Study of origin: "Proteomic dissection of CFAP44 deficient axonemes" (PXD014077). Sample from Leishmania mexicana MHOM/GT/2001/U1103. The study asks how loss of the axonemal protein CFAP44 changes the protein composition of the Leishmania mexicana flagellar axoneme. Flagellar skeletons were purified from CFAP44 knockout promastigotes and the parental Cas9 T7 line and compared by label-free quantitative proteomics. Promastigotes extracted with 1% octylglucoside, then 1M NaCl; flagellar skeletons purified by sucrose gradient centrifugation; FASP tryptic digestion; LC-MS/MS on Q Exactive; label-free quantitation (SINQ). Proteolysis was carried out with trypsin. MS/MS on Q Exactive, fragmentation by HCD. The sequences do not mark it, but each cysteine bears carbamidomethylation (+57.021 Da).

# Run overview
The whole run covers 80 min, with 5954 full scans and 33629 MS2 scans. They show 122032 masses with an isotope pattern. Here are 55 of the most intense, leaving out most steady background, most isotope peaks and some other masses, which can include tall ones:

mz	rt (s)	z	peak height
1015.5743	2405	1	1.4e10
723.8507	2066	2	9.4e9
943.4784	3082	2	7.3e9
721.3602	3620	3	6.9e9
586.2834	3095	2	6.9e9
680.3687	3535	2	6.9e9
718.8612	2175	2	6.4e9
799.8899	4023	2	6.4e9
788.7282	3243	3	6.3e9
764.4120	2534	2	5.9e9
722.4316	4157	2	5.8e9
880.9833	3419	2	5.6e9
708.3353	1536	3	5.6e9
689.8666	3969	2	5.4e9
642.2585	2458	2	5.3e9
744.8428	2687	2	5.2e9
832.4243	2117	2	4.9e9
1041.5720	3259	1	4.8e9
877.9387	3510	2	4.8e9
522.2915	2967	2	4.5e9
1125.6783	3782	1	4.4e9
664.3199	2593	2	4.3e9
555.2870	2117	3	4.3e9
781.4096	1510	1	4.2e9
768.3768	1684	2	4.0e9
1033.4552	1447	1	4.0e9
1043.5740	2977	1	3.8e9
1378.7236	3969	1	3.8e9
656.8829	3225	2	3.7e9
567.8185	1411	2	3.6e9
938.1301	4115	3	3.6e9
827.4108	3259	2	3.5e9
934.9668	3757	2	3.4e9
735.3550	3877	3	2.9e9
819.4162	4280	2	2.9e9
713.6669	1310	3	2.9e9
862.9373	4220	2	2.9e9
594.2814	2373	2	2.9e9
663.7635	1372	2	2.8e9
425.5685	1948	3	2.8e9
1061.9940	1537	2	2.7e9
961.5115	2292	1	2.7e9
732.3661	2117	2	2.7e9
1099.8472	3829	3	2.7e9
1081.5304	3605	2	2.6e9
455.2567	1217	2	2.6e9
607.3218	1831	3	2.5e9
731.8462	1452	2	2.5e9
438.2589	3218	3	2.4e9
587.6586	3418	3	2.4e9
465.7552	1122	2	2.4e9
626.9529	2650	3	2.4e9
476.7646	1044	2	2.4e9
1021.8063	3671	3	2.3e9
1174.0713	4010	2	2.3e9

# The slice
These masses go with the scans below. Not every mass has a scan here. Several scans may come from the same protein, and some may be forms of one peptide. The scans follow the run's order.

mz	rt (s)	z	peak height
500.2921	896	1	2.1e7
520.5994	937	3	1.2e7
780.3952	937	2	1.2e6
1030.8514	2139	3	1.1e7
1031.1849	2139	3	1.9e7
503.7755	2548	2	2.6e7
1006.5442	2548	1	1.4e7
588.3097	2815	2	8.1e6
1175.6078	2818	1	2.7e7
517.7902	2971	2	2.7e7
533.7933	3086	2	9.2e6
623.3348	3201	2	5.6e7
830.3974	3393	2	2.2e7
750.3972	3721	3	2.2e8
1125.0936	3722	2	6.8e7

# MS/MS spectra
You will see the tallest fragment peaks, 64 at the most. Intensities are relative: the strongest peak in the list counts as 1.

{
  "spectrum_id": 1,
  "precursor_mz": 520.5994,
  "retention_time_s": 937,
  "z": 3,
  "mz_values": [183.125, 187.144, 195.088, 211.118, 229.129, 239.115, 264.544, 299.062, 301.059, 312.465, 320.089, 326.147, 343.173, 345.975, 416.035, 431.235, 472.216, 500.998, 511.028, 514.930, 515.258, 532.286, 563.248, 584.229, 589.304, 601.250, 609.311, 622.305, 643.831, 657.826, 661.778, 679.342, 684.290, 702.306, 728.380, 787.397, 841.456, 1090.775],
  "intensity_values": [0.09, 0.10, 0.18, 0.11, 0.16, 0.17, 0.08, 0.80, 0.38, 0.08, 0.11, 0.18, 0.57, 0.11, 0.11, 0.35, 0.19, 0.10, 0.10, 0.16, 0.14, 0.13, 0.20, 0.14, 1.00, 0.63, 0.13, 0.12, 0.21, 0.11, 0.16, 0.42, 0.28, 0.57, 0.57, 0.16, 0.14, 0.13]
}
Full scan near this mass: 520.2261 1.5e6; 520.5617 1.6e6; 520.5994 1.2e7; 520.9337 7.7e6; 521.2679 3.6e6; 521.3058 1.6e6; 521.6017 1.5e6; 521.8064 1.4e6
Call: RADEETLRGTGGAAR
Estimated confidence: 0.99
Runners-up: -
Protein: Uncharacterized protein (LMXM_05_0890, E9AKJ5)
Peaks accounted for: 431.235 [y5], 532.286 [y6], 589.304 [y7], 609.311 [y12++], 343.173 [b3], 472.216 [b4], 601.250 [b5], 702.306 [b6], 622.305 [b12++], 657.826 [b13++], 229.129 [y2-NH3], 515.258 [y6-NH3], 728.380 [y8-NH3], 841.456 [y9-NH3], 211.118 [b2-NH3], 326.147 [b3-NH3], 584.229 [b5-NH3], 684.290 [b6-H2O], 514.930 [p-NH3+++]

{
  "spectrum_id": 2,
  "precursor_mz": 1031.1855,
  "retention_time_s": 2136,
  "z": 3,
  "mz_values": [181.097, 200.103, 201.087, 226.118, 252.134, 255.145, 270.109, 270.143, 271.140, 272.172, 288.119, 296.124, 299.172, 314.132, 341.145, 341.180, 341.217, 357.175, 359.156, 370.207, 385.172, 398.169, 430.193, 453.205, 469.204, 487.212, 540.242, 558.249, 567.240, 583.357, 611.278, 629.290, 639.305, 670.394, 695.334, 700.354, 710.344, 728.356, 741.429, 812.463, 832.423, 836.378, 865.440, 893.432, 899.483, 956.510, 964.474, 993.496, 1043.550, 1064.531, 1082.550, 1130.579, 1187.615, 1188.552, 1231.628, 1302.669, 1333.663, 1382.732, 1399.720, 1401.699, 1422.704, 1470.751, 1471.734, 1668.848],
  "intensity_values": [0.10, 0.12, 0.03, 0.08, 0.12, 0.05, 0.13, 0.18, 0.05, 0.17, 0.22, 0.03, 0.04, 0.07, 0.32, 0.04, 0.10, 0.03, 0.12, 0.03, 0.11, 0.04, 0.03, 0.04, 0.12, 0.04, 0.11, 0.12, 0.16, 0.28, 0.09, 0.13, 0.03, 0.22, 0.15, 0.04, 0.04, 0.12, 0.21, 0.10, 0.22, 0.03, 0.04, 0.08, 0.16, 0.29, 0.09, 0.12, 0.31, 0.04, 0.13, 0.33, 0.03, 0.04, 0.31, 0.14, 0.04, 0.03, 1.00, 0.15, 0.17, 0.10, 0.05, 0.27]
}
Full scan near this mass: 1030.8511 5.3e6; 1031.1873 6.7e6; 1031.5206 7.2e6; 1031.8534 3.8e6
Call: ASEAAGAAVKPEPQDPTAPATSSGSAASPTLPR picked at isotope +1
Estimated confidence: 0.98
Runners-up: -
Protein: Uncharacterized protein (LMXM_05_0890, E9AKJ5)
Peaks accounted for: 272.172 [y2], 583.357 [y5], 670.394 [y6], 741.429 [y7], 812.463 [y8], 956.510 [y10], 1043.550 [y11], 1130.579 [y12], 1231.628 [y13], 1302.669 [y14], 1399.720 [y15], 700.354 [y15++], 1470.751 [y16], 1668.848 [y18], 288.119 [b3], 359.156 [b4], 430.193 [b5], 487.212 [b6], 558.249 [b7], 629.290 [b8], 728.356 [b9], 1082.550 [b12], 1422.704 [b15], 255.145 [y2-NH3], 270.109 [b3-H2O], 341.145 [b4-H2O], 469.204 [b6-H2O], 540.242 [b7-H2O], 611.278 [b8-H2O], 710.344 [b9-H2O], 1064.531 [b12-H2O], 200.103 [int(AAG)], 201.087 [int(EA)], 226.118 [int(PQ)], 252.134 [int(PTA-H2O)], 270.143 [int(PTA)], 271.140 [int(AAGA)], 299.172 [int(GAAV)], 341.180 [int(TAPA)], 357.175 [int(PATS)], 385.172 [int(DPTA)], 567.240 [int(PEPQD)]

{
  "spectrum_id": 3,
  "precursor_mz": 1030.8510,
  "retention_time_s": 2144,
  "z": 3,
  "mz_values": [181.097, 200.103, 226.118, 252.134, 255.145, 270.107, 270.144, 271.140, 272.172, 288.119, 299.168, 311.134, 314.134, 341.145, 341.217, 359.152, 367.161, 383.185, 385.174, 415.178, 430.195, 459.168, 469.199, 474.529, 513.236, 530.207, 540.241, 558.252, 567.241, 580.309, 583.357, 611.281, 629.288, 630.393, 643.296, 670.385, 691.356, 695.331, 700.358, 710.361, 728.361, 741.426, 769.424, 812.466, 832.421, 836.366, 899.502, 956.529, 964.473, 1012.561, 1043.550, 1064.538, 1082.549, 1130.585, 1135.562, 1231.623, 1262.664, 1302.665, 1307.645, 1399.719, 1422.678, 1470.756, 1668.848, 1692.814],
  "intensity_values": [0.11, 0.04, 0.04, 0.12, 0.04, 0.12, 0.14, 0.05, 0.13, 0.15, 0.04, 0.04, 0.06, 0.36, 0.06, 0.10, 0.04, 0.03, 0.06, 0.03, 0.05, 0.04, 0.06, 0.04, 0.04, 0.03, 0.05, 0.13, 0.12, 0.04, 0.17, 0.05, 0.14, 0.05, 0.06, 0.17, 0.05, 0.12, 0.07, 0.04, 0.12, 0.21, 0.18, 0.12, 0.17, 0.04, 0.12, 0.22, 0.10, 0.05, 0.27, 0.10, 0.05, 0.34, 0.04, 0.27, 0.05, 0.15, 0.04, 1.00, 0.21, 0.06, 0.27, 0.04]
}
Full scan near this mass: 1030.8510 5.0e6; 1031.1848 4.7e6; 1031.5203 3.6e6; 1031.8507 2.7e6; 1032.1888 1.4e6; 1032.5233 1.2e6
Call: ASEAAGAAVKPEPQDPTAPATSSGSAASPTLPR
Estimated confidence: 0.99
Runners-up: -
Protein: Uncharacterized protein (LMXM_05_0890, E9AKJ5)
Peaks accounted for: 272.172 [y2], 583.357 [y5], 670.385 [y6], 741.426 [y7], 812.466 [y8], 899.502 [y9], 956.529 [y10], 1043.550 [y11], 1130.585 [y12], 1231.623 [y13], 1302.665 [y14], 1399.719 [y15], 700.358 [y15++], 1470.756 [y16], 1668.848 [y18], 288.119 [b3], 359.152 [b4], 430.195 [b5], 558.252 [b7], 629.288 [b8], 728.361 [b9], 1082.549 [b12], 1307.645 [b14], 1422.678 [b15], 255.145 [y2-NH3], 691.356 [y15-H2O++], 270.107 [b3-H2O], 341.145 [b4-H2O], 469.199 [b6-H2O], 540.241 [b7-H2O], 611.281 [b8-H2O], 1064.538 [b12-H2O], 200.103 [int(AAG)], 226.118 [int(PQ)], 252.134 [int(PTA-H2O)], 270.144 [int(PTA)], 271.140 [int(AAGA)], 314.134 [int(DPT)], 385.174 [int(DPTA)], 567.241 [int(PEPQD)]

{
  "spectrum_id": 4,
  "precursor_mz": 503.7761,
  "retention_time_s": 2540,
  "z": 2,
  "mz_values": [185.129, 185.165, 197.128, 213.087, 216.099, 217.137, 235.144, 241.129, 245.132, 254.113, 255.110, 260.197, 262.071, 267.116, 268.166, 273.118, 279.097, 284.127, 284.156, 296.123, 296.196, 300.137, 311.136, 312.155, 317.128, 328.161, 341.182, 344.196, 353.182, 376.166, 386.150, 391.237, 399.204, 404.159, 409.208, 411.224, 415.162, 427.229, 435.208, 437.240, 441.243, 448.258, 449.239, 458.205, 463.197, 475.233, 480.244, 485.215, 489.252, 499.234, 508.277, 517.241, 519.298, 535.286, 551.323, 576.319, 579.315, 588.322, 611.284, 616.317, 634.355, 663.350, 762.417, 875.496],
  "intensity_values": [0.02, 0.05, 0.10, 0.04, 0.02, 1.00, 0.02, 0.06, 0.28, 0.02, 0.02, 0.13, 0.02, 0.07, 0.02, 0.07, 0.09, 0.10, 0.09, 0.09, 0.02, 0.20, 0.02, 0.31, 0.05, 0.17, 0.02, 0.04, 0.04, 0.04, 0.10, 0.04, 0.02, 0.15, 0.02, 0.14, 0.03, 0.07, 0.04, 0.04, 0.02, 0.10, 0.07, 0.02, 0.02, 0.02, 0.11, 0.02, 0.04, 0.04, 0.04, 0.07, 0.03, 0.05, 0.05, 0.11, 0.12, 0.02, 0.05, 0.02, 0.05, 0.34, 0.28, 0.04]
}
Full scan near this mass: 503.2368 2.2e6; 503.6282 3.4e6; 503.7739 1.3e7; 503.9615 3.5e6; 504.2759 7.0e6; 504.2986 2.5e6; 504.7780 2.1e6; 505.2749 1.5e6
Call: MLVSGAGMIK
Estimated confidence: 0.99
Runners-up: -
Protein: Chaperonin TCP20 (LMXM_13_1660, E9APJ0)
Peaks accounted for: 260.197 [y2], 391.237 [y3], 448.258 [y4], 519.298 [y5], 576.319 [y6], 663.350 [y7], 762.417 [y8], 875.496 [y9], 245.132 [b2], 344.196 [b3], 616.317 [b7], 217.137 [a2], 588.322 [a7], 216.099 [int(SGA)], 273.118 [int(SGAG)], 317.128 [int(GAGM)]

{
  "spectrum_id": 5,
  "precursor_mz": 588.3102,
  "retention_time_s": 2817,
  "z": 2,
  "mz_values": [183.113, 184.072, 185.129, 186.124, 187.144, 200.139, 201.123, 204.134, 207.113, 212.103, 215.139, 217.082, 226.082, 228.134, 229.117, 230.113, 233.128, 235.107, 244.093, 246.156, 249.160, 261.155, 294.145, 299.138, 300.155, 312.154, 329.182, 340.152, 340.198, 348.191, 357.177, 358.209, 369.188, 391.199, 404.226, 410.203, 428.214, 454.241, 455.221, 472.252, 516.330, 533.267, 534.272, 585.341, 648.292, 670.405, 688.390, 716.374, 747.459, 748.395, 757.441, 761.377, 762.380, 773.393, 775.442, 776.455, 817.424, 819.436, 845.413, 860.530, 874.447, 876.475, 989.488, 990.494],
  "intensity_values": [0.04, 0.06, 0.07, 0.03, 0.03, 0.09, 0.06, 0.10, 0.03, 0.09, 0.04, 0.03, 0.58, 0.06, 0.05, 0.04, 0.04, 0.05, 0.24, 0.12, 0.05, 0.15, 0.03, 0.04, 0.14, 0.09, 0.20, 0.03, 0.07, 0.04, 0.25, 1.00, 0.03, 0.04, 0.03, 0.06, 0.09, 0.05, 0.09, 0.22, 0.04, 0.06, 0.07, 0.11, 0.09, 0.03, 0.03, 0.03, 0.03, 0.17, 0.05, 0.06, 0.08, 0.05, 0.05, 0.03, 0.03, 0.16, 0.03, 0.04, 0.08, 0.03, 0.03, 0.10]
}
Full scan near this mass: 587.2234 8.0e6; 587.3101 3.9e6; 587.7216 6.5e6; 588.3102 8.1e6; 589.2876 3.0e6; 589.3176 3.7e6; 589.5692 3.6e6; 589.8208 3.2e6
Call: (+42.01)-SNLAYINPGGK
Estimated confidence: 0.99
Runners-up: -
Protein: Chaperonin TCP20 (LMXM_13_1660, E9APJ0)
Peaks accounted for: 204.134 [y2], 261.155 [y3], 358.209 [y4], 472.252 [y5], 585.341 [y6], 748.395 [y7], 819.436 [y8], 244.093 [b2], 357.177 [b3], 428.214 [b4], 186.124 [y2-H2O], 340.198 [y4-H2O], 455.221 [y5-NH3], 226.082 [b2-H2O], 340.152 [b3-NH3], 410.203 [b4-H2O], 329.182 [a3], 185.129 [int(LA)], 200.139 [int(NL-CO)], 207.113 [int(AY-CO)], 212.103 [int(NP)], 228.134 [int(NL)], 235.107 [int(AY)], 348.191 [int(LAY)], 391.199 [int(YIN)]

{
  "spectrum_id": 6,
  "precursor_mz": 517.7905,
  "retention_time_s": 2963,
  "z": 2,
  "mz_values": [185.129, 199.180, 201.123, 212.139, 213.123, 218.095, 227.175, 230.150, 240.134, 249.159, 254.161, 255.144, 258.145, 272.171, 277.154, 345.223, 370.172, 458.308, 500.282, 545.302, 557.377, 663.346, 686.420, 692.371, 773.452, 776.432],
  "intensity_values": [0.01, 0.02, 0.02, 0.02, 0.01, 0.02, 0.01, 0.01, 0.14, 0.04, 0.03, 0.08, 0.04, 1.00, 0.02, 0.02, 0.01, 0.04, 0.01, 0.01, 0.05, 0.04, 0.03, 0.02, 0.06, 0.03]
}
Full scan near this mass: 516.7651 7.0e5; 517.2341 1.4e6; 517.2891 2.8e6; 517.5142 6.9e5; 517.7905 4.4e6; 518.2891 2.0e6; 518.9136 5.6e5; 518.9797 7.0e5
Call: GGFSEVLAVR
Estimated confidence: 0.90
Runners-up: -
Protein: Protein kinase domain-containing protein (LMXM_34_1050, E9B5Y5)
Peaks accounted for: 345.223 [y3], 458.308 [y4], 557.377 [y5], 686.420 [y6], 773.452 [y7]
Probable co-eluting peptide: GSILYLDPR (2+), giving 258.145 [b3], 272.171 [y2], 500.282 [y4], 663.346 [y5], 776.432 [y6]

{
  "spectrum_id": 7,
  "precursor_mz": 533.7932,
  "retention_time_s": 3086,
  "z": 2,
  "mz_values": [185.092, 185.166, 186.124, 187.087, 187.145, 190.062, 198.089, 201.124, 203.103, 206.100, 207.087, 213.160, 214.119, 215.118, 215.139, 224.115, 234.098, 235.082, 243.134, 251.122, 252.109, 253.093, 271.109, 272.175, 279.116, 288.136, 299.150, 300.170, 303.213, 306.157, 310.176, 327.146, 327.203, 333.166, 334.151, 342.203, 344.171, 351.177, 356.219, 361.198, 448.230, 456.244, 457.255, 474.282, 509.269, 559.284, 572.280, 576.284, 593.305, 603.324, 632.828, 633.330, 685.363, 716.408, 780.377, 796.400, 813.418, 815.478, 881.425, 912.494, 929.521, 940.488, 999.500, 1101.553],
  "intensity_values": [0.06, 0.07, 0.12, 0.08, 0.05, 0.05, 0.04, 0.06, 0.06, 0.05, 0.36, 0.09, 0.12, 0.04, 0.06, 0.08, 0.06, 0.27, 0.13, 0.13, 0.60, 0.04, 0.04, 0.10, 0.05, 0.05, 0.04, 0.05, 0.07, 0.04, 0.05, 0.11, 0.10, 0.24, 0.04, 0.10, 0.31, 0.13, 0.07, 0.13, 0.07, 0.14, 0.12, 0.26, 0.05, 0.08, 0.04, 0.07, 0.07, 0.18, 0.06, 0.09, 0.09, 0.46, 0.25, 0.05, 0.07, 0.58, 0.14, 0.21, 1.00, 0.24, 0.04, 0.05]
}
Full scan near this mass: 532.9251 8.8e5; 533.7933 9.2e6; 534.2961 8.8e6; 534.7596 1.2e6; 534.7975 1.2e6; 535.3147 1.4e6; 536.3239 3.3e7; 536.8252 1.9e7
Call: HNVLELWR
Estimated confidence: 0.99
Runners-up: -
Protein: Uncharacterized protein (LMXM_05_0890, E9AKJ5)
Peaks accounted for: 361.198 [y2], 474.282 [y3], 603.324 [y4], 716.408 [y5], 815.478 [y6], 929.521 [y7], 252.109 [b2], 351.177 [b3], 593.305 [b5], 344.171 [y2-NH3], 457.255 [y3-NH3], 912.494 [y7-NH3], 234.098 [b2-H2O], 235.082 [b2-NH3], 333.166 [b3-H2O], 334.151 [b3-NH3], 224.115 [a2], 185.166 [int(VL-CO)], 186.124 [int(NV-CO)], 213.160 [int(VL)], 214.119 [int(NV)], 215.139 [int(LE-CO)], 243.134 [int(LE)], 272.175 [int(LW-CO)], 300.170 [int(LW)], 327.203 [int(NVL)], 342.203 [int(VLE)], 356.219 [int(LEL)], 456.244 [int(NVLE)]

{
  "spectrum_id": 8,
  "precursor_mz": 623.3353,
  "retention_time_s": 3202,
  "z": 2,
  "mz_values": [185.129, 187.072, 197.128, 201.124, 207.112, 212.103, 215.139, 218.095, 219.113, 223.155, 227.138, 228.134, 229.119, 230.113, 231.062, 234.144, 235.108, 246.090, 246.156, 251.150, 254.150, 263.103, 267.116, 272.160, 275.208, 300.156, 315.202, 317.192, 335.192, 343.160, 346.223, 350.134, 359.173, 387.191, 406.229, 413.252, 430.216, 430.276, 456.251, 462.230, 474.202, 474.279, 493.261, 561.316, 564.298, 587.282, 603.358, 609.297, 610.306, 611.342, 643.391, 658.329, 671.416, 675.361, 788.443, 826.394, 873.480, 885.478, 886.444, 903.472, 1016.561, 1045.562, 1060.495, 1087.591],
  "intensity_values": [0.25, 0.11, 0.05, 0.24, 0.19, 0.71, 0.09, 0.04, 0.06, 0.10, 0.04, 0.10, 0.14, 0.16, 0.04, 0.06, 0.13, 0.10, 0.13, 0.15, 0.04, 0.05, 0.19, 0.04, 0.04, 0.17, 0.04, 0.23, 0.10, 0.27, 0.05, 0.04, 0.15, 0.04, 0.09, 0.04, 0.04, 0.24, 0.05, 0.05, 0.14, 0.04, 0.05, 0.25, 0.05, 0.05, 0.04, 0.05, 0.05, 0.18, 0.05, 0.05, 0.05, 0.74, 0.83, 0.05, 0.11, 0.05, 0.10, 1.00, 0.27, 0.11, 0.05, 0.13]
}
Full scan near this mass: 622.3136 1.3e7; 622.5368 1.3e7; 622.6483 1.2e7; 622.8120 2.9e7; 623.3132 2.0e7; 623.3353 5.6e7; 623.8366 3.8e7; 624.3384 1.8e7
Call: ASALDINMIAAR
Estimated confidence: 0.99
Runners-up: -
Protein: Chaperonin TCP20 (LMXM_13_1660, E9APJ0)
Peaks accounted for: 246.156 [y2], 317.192 [y3], 430.276 [y4], 561.316 [y5], 675.361 [y6], 788.443 [y7], 903.472 [y8], 1016.561 [y9], 1087.591 [y10], 230.113 [b3], 413.252 [y4-NH3], 658.329 [y6-NH3], 886.444 [y8-NH3], 212.103 [b3-H2O], 185.129 [int(AL)], 201.124 [int(LD-CO)], 218.095 [int(NM-CO)], 228.134 [int(IN)], 229.119 [int(LD)], 246.090 [int(NM)], 254.150 [int(SAL-H2O)], 272.160 [int(SAL)], 300.156 [int(ALD)], 343.160 [int(DIN)], 359.173 [int(INM)], 474.202 [int(DINM)]

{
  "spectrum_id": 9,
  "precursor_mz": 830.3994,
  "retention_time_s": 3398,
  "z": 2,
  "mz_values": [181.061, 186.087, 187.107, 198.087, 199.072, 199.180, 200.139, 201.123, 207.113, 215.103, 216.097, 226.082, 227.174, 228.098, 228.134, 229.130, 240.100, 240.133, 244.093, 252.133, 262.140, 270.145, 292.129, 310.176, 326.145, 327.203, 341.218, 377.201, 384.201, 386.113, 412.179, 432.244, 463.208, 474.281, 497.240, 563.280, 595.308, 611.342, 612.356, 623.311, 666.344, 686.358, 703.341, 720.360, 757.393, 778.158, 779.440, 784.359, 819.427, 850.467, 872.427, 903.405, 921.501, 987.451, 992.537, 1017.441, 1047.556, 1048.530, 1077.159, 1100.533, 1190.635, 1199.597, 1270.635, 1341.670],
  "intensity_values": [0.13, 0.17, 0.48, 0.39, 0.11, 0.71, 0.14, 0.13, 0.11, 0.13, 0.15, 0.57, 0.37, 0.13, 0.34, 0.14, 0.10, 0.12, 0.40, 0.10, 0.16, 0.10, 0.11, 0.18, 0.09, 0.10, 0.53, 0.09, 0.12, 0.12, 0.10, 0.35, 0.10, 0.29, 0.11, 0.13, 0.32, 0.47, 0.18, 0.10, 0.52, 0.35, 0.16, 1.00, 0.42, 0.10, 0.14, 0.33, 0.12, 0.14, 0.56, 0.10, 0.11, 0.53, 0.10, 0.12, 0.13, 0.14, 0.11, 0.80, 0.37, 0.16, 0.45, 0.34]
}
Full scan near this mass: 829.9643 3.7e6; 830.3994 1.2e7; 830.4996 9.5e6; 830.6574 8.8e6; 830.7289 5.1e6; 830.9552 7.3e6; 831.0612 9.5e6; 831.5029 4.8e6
Call: GNM(+15.99)AAVLDDATTTAHR
Estimated confidence: 0.90
Runners-up: -
Protein: Uncharacterized protein (LMXM_05_0890, E9AKJ5)
Peaks accounted for: 686.358 [y6], 757.393 [y7], 872.427 [y8], 987.451 [y9], 1100.533 [y10], 1199.597 [y11], 1270.635 [y12], 1341.670 [y13], 326.145 [b4-CH4SO]

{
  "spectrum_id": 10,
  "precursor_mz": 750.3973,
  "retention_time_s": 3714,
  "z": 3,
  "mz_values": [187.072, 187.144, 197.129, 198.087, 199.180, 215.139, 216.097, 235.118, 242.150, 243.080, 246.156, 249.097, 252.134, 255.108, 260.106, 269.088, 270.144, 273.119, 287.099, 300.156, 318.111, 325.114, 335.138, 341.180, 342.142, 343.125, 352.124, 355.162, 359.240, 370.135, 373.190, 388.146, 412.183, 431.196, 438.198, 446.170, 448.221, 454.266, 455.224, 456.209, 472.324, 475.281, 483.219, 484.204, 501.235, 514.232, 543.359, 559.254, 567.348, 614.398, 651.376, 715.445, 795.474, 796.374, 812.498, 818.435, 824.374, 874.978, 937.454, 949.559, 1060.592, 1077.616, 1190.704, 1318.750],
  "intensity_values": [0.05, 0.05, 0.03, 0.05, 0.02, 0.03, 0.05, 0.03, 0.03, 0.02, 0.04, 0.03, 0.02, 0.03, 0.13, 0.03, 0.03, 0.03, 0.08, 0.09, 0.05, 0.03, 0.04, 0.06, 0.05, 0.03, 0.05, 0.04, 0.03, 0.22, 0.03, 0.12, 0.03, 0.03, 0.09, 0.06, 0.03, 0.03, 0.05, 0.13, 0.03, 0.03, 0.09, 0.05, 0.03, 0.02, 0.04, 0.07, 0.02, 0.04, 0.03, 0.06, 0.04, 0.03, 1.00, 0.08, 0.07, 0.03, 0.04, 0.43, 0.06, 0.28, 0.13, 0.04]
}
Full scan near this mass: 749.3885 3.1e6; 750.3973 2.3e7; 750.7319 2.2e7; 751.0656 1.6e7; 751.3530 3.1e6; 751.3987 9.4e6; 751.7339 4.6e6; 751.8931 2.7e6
Call: DGNTLLGEMQIQHPTAALIAR
Estimated confidence: 0.99
Runners-up: -
Protein: Chaperonin TCP20 (LMXM_13_1660, E9APJ0)
Peaks accounted for: 246.156 [y2], 359.240 [y3], 472.324 [y4], 543.359 [y5], 614.398 [y6], 715.445 [y7], 812.498 [y8], 949.559 [y9], 475.281 [y9++], 1077.616 [y10], 1190.704 [y11], 1318.750 [y12], 818.435 [y15++], 874.978 [y16++], 287.099 [b3], 388.146 [b4], 501.235 [b5], 795.474 [y8-NH3], 1060.592 [y10-NH3], 269.088 [b3-H2O], 370.135 [b4-H2O], 483.219 [b5-H2O], 484.204 [b5-NH3], 937.454 [b18-NH3++], 187.072 [int(GE)], 187.144 [int(TL-CO)], 197.129 [int(TL-H2O)], 198.087 [int(NT-H2O)], 215.139 [int(TL)], 216.097 [int(NT)], 235.118 [int(HP)], 242.150 [int(QI)], 252.134 [int(PTA-H2O)], 255.108 [int(GNT-H2O)], 260.106 [int(MQ)], 270.144 [int(PTA)], 273.119 [int(GNT)], 300.156 [int(LGE)], 318.111 [int(GEM)], 341.180 [int(PTAA)], 373.190 [int(MQI)], 431.196 [int(LGEM)], 446.170 [int(GEMQ)], 454.266 [int(PTAAL)], 567.348 [int(PTAALI)]

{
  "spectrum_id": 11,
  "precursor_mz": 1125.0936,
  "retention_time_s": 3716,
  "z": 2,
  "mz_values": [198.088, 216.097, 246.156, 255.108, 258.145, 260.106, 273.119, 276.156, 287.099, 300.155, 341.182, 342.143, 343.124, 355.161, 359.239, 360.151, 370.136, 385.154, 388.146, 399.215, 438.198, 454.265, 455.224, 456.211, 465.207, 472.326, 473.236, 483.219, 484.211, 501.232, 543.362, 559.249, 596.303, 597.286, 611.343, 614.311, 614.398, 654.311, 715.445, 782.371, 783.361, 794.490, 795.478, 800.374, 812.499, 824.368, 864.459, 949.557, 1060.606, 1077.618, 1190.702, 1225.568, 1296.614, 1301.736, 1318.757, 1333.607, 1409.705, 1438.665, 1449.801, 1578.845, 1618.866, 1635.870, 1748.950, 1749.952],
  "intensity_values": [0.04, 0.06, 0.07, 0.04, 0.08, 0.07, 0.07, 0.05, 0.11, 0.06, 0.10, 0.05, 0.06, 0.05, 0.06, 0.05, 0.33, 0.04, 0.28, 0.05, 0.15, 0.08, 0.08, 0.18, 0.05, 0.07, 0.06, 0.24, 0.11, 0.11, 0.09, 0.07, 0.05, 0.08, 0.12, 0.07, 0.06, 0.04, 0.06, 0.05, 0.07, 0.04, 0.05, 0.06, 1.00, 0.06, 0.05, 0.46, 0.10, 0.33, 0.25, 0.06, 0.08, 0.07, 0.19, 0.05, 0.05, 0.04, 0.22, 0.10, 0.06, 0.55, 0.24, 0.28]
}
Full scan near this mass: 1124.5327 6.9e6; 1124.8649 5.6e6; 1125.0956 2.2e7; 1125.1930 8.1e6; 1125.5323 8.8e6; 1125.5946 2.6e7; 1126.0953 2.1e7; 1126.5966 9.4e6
Same neutral mass as scan 10, at another charge and at about the same time. Shared peaks include that scan's y5, y6, y7, y8, y9, y10, y11 and y12.
Call: DGNTLLGEMQIQHPTAALIAR
Estimated confidence: 0.99
Runners-up: -
Protein: Chaperonin TCP20 (LMXM_13_1660, E9APJ0)
Peaks accounted for: 246.156 [y2], 359.239 [y3], 472.326 [y4], 543.362 [y5], 614.398 [y6], 715.445 [y7], 812.499 [y8], 949.557 [y9], 1077.618 [y10], 1190.702 [y11], 1318.757 [y12], 1449.801 [y13], 1578.845 [y14], 1635.870 [y15], 1748.950 [y16], 287.099 [b3], 388.146 [b4], 501.232 [b5], 614.311 [b6], 800.374 [b8], 794.490 [y8-H2O], 795.478 [y8-NH3], 1301.736 [y12-NH3], 370.136 [b4-H2O], 483.219 [b5-H2O], 596.303 [b6-H2O], 597.286 [b6-NH3], 654.311 [b7-NH3], 782.371 [b8-H2O], 783.361 [b8-NH3], 360.151 [a4], 473.236 [a5], 198.088 [int(NT-H2O)], 216.097 [int(NT)], 255.108 [int(GNT-H2O)], 260.106 [int(MQ)], 273.119 [int(GNT)], 300.155 [int(LGE)], 341.182 [int(PTAA)], 454.265 [int(PTAAL)], 1749.952 [y16 iso1]

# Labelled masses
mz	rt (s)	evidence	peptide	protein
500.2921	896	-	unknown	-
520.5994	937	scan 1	RADEETLRGTGGAAR	Uncharacterized protein (E9AKJ5)
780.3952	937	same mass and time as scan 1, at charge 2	RADEETLRGTGGAAR	Uncharacterized protein (E9AKJ5)
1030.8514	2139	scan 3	ASEAAGAAVKPEPQDPTAPATSSGSAASPTLPR	Uncharacterized protein (E9AKJ5)
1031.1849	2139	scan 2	ASEAAGAAVKPEPQDPTAPATSSGSAASPTLPR picked at isotope +1	Uncharacterized protein (E9AKJ5)
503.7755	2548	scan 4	MLVSGAGMIK	Chaperonin TCP20 (E9APJ0)
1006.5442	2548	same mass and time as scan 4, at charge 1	MLVSGAGMIK	Chaperonin TCP20 (E9APJ0)
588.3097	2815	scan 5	(+42.01)-SNLAYINPGGK	Chaperonin TCP20 (E9APJ0)
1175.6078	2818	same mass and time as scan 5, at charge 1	(+42.01)-SNLAYINPGGK	Chaperonin TCP20 (E9APJ0)
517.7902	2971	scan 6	GGFSEVLAVR	Protein kinase domain-containing protein (E9B5Y5)
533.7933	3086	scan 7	HNVLELWR	Uncharacterized protein (E9AKJ5)
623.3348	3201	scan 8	ASALDINMIAAR	Chaperonin TCP20 (E9APJ0)
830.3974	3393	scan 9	GNM(+15.99)AAVLDDATTTAHR	Uncharacterized protein (E9AKJ5)
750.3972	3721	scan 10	DGNTLLGEMQIQHPTAALIAR	Chaperonin TCP20 (E9APJ0)
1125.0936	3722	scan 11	DGNTLLGEMQIQHPTAALIAR	Chaperonin TCP20 (E9APJ0)

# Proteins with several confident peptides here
- Scans 1, 2, 3, 7 and 9: 4 peptides of Uncharacterized protein (LMXM_05_0890, E9AKJ5). These scans cover residues 61-68, 117-132, 666-698 and 882-896 of its 1982 residues.
- Scans 4, 5, 8, 10 and 11: 4 peptides of Chaperonin TCP20 (LMXM_13_1660, E9APJ0). These scans cover residues 2-12, 17-28, 46-55 and 59-79 of its 538 residues.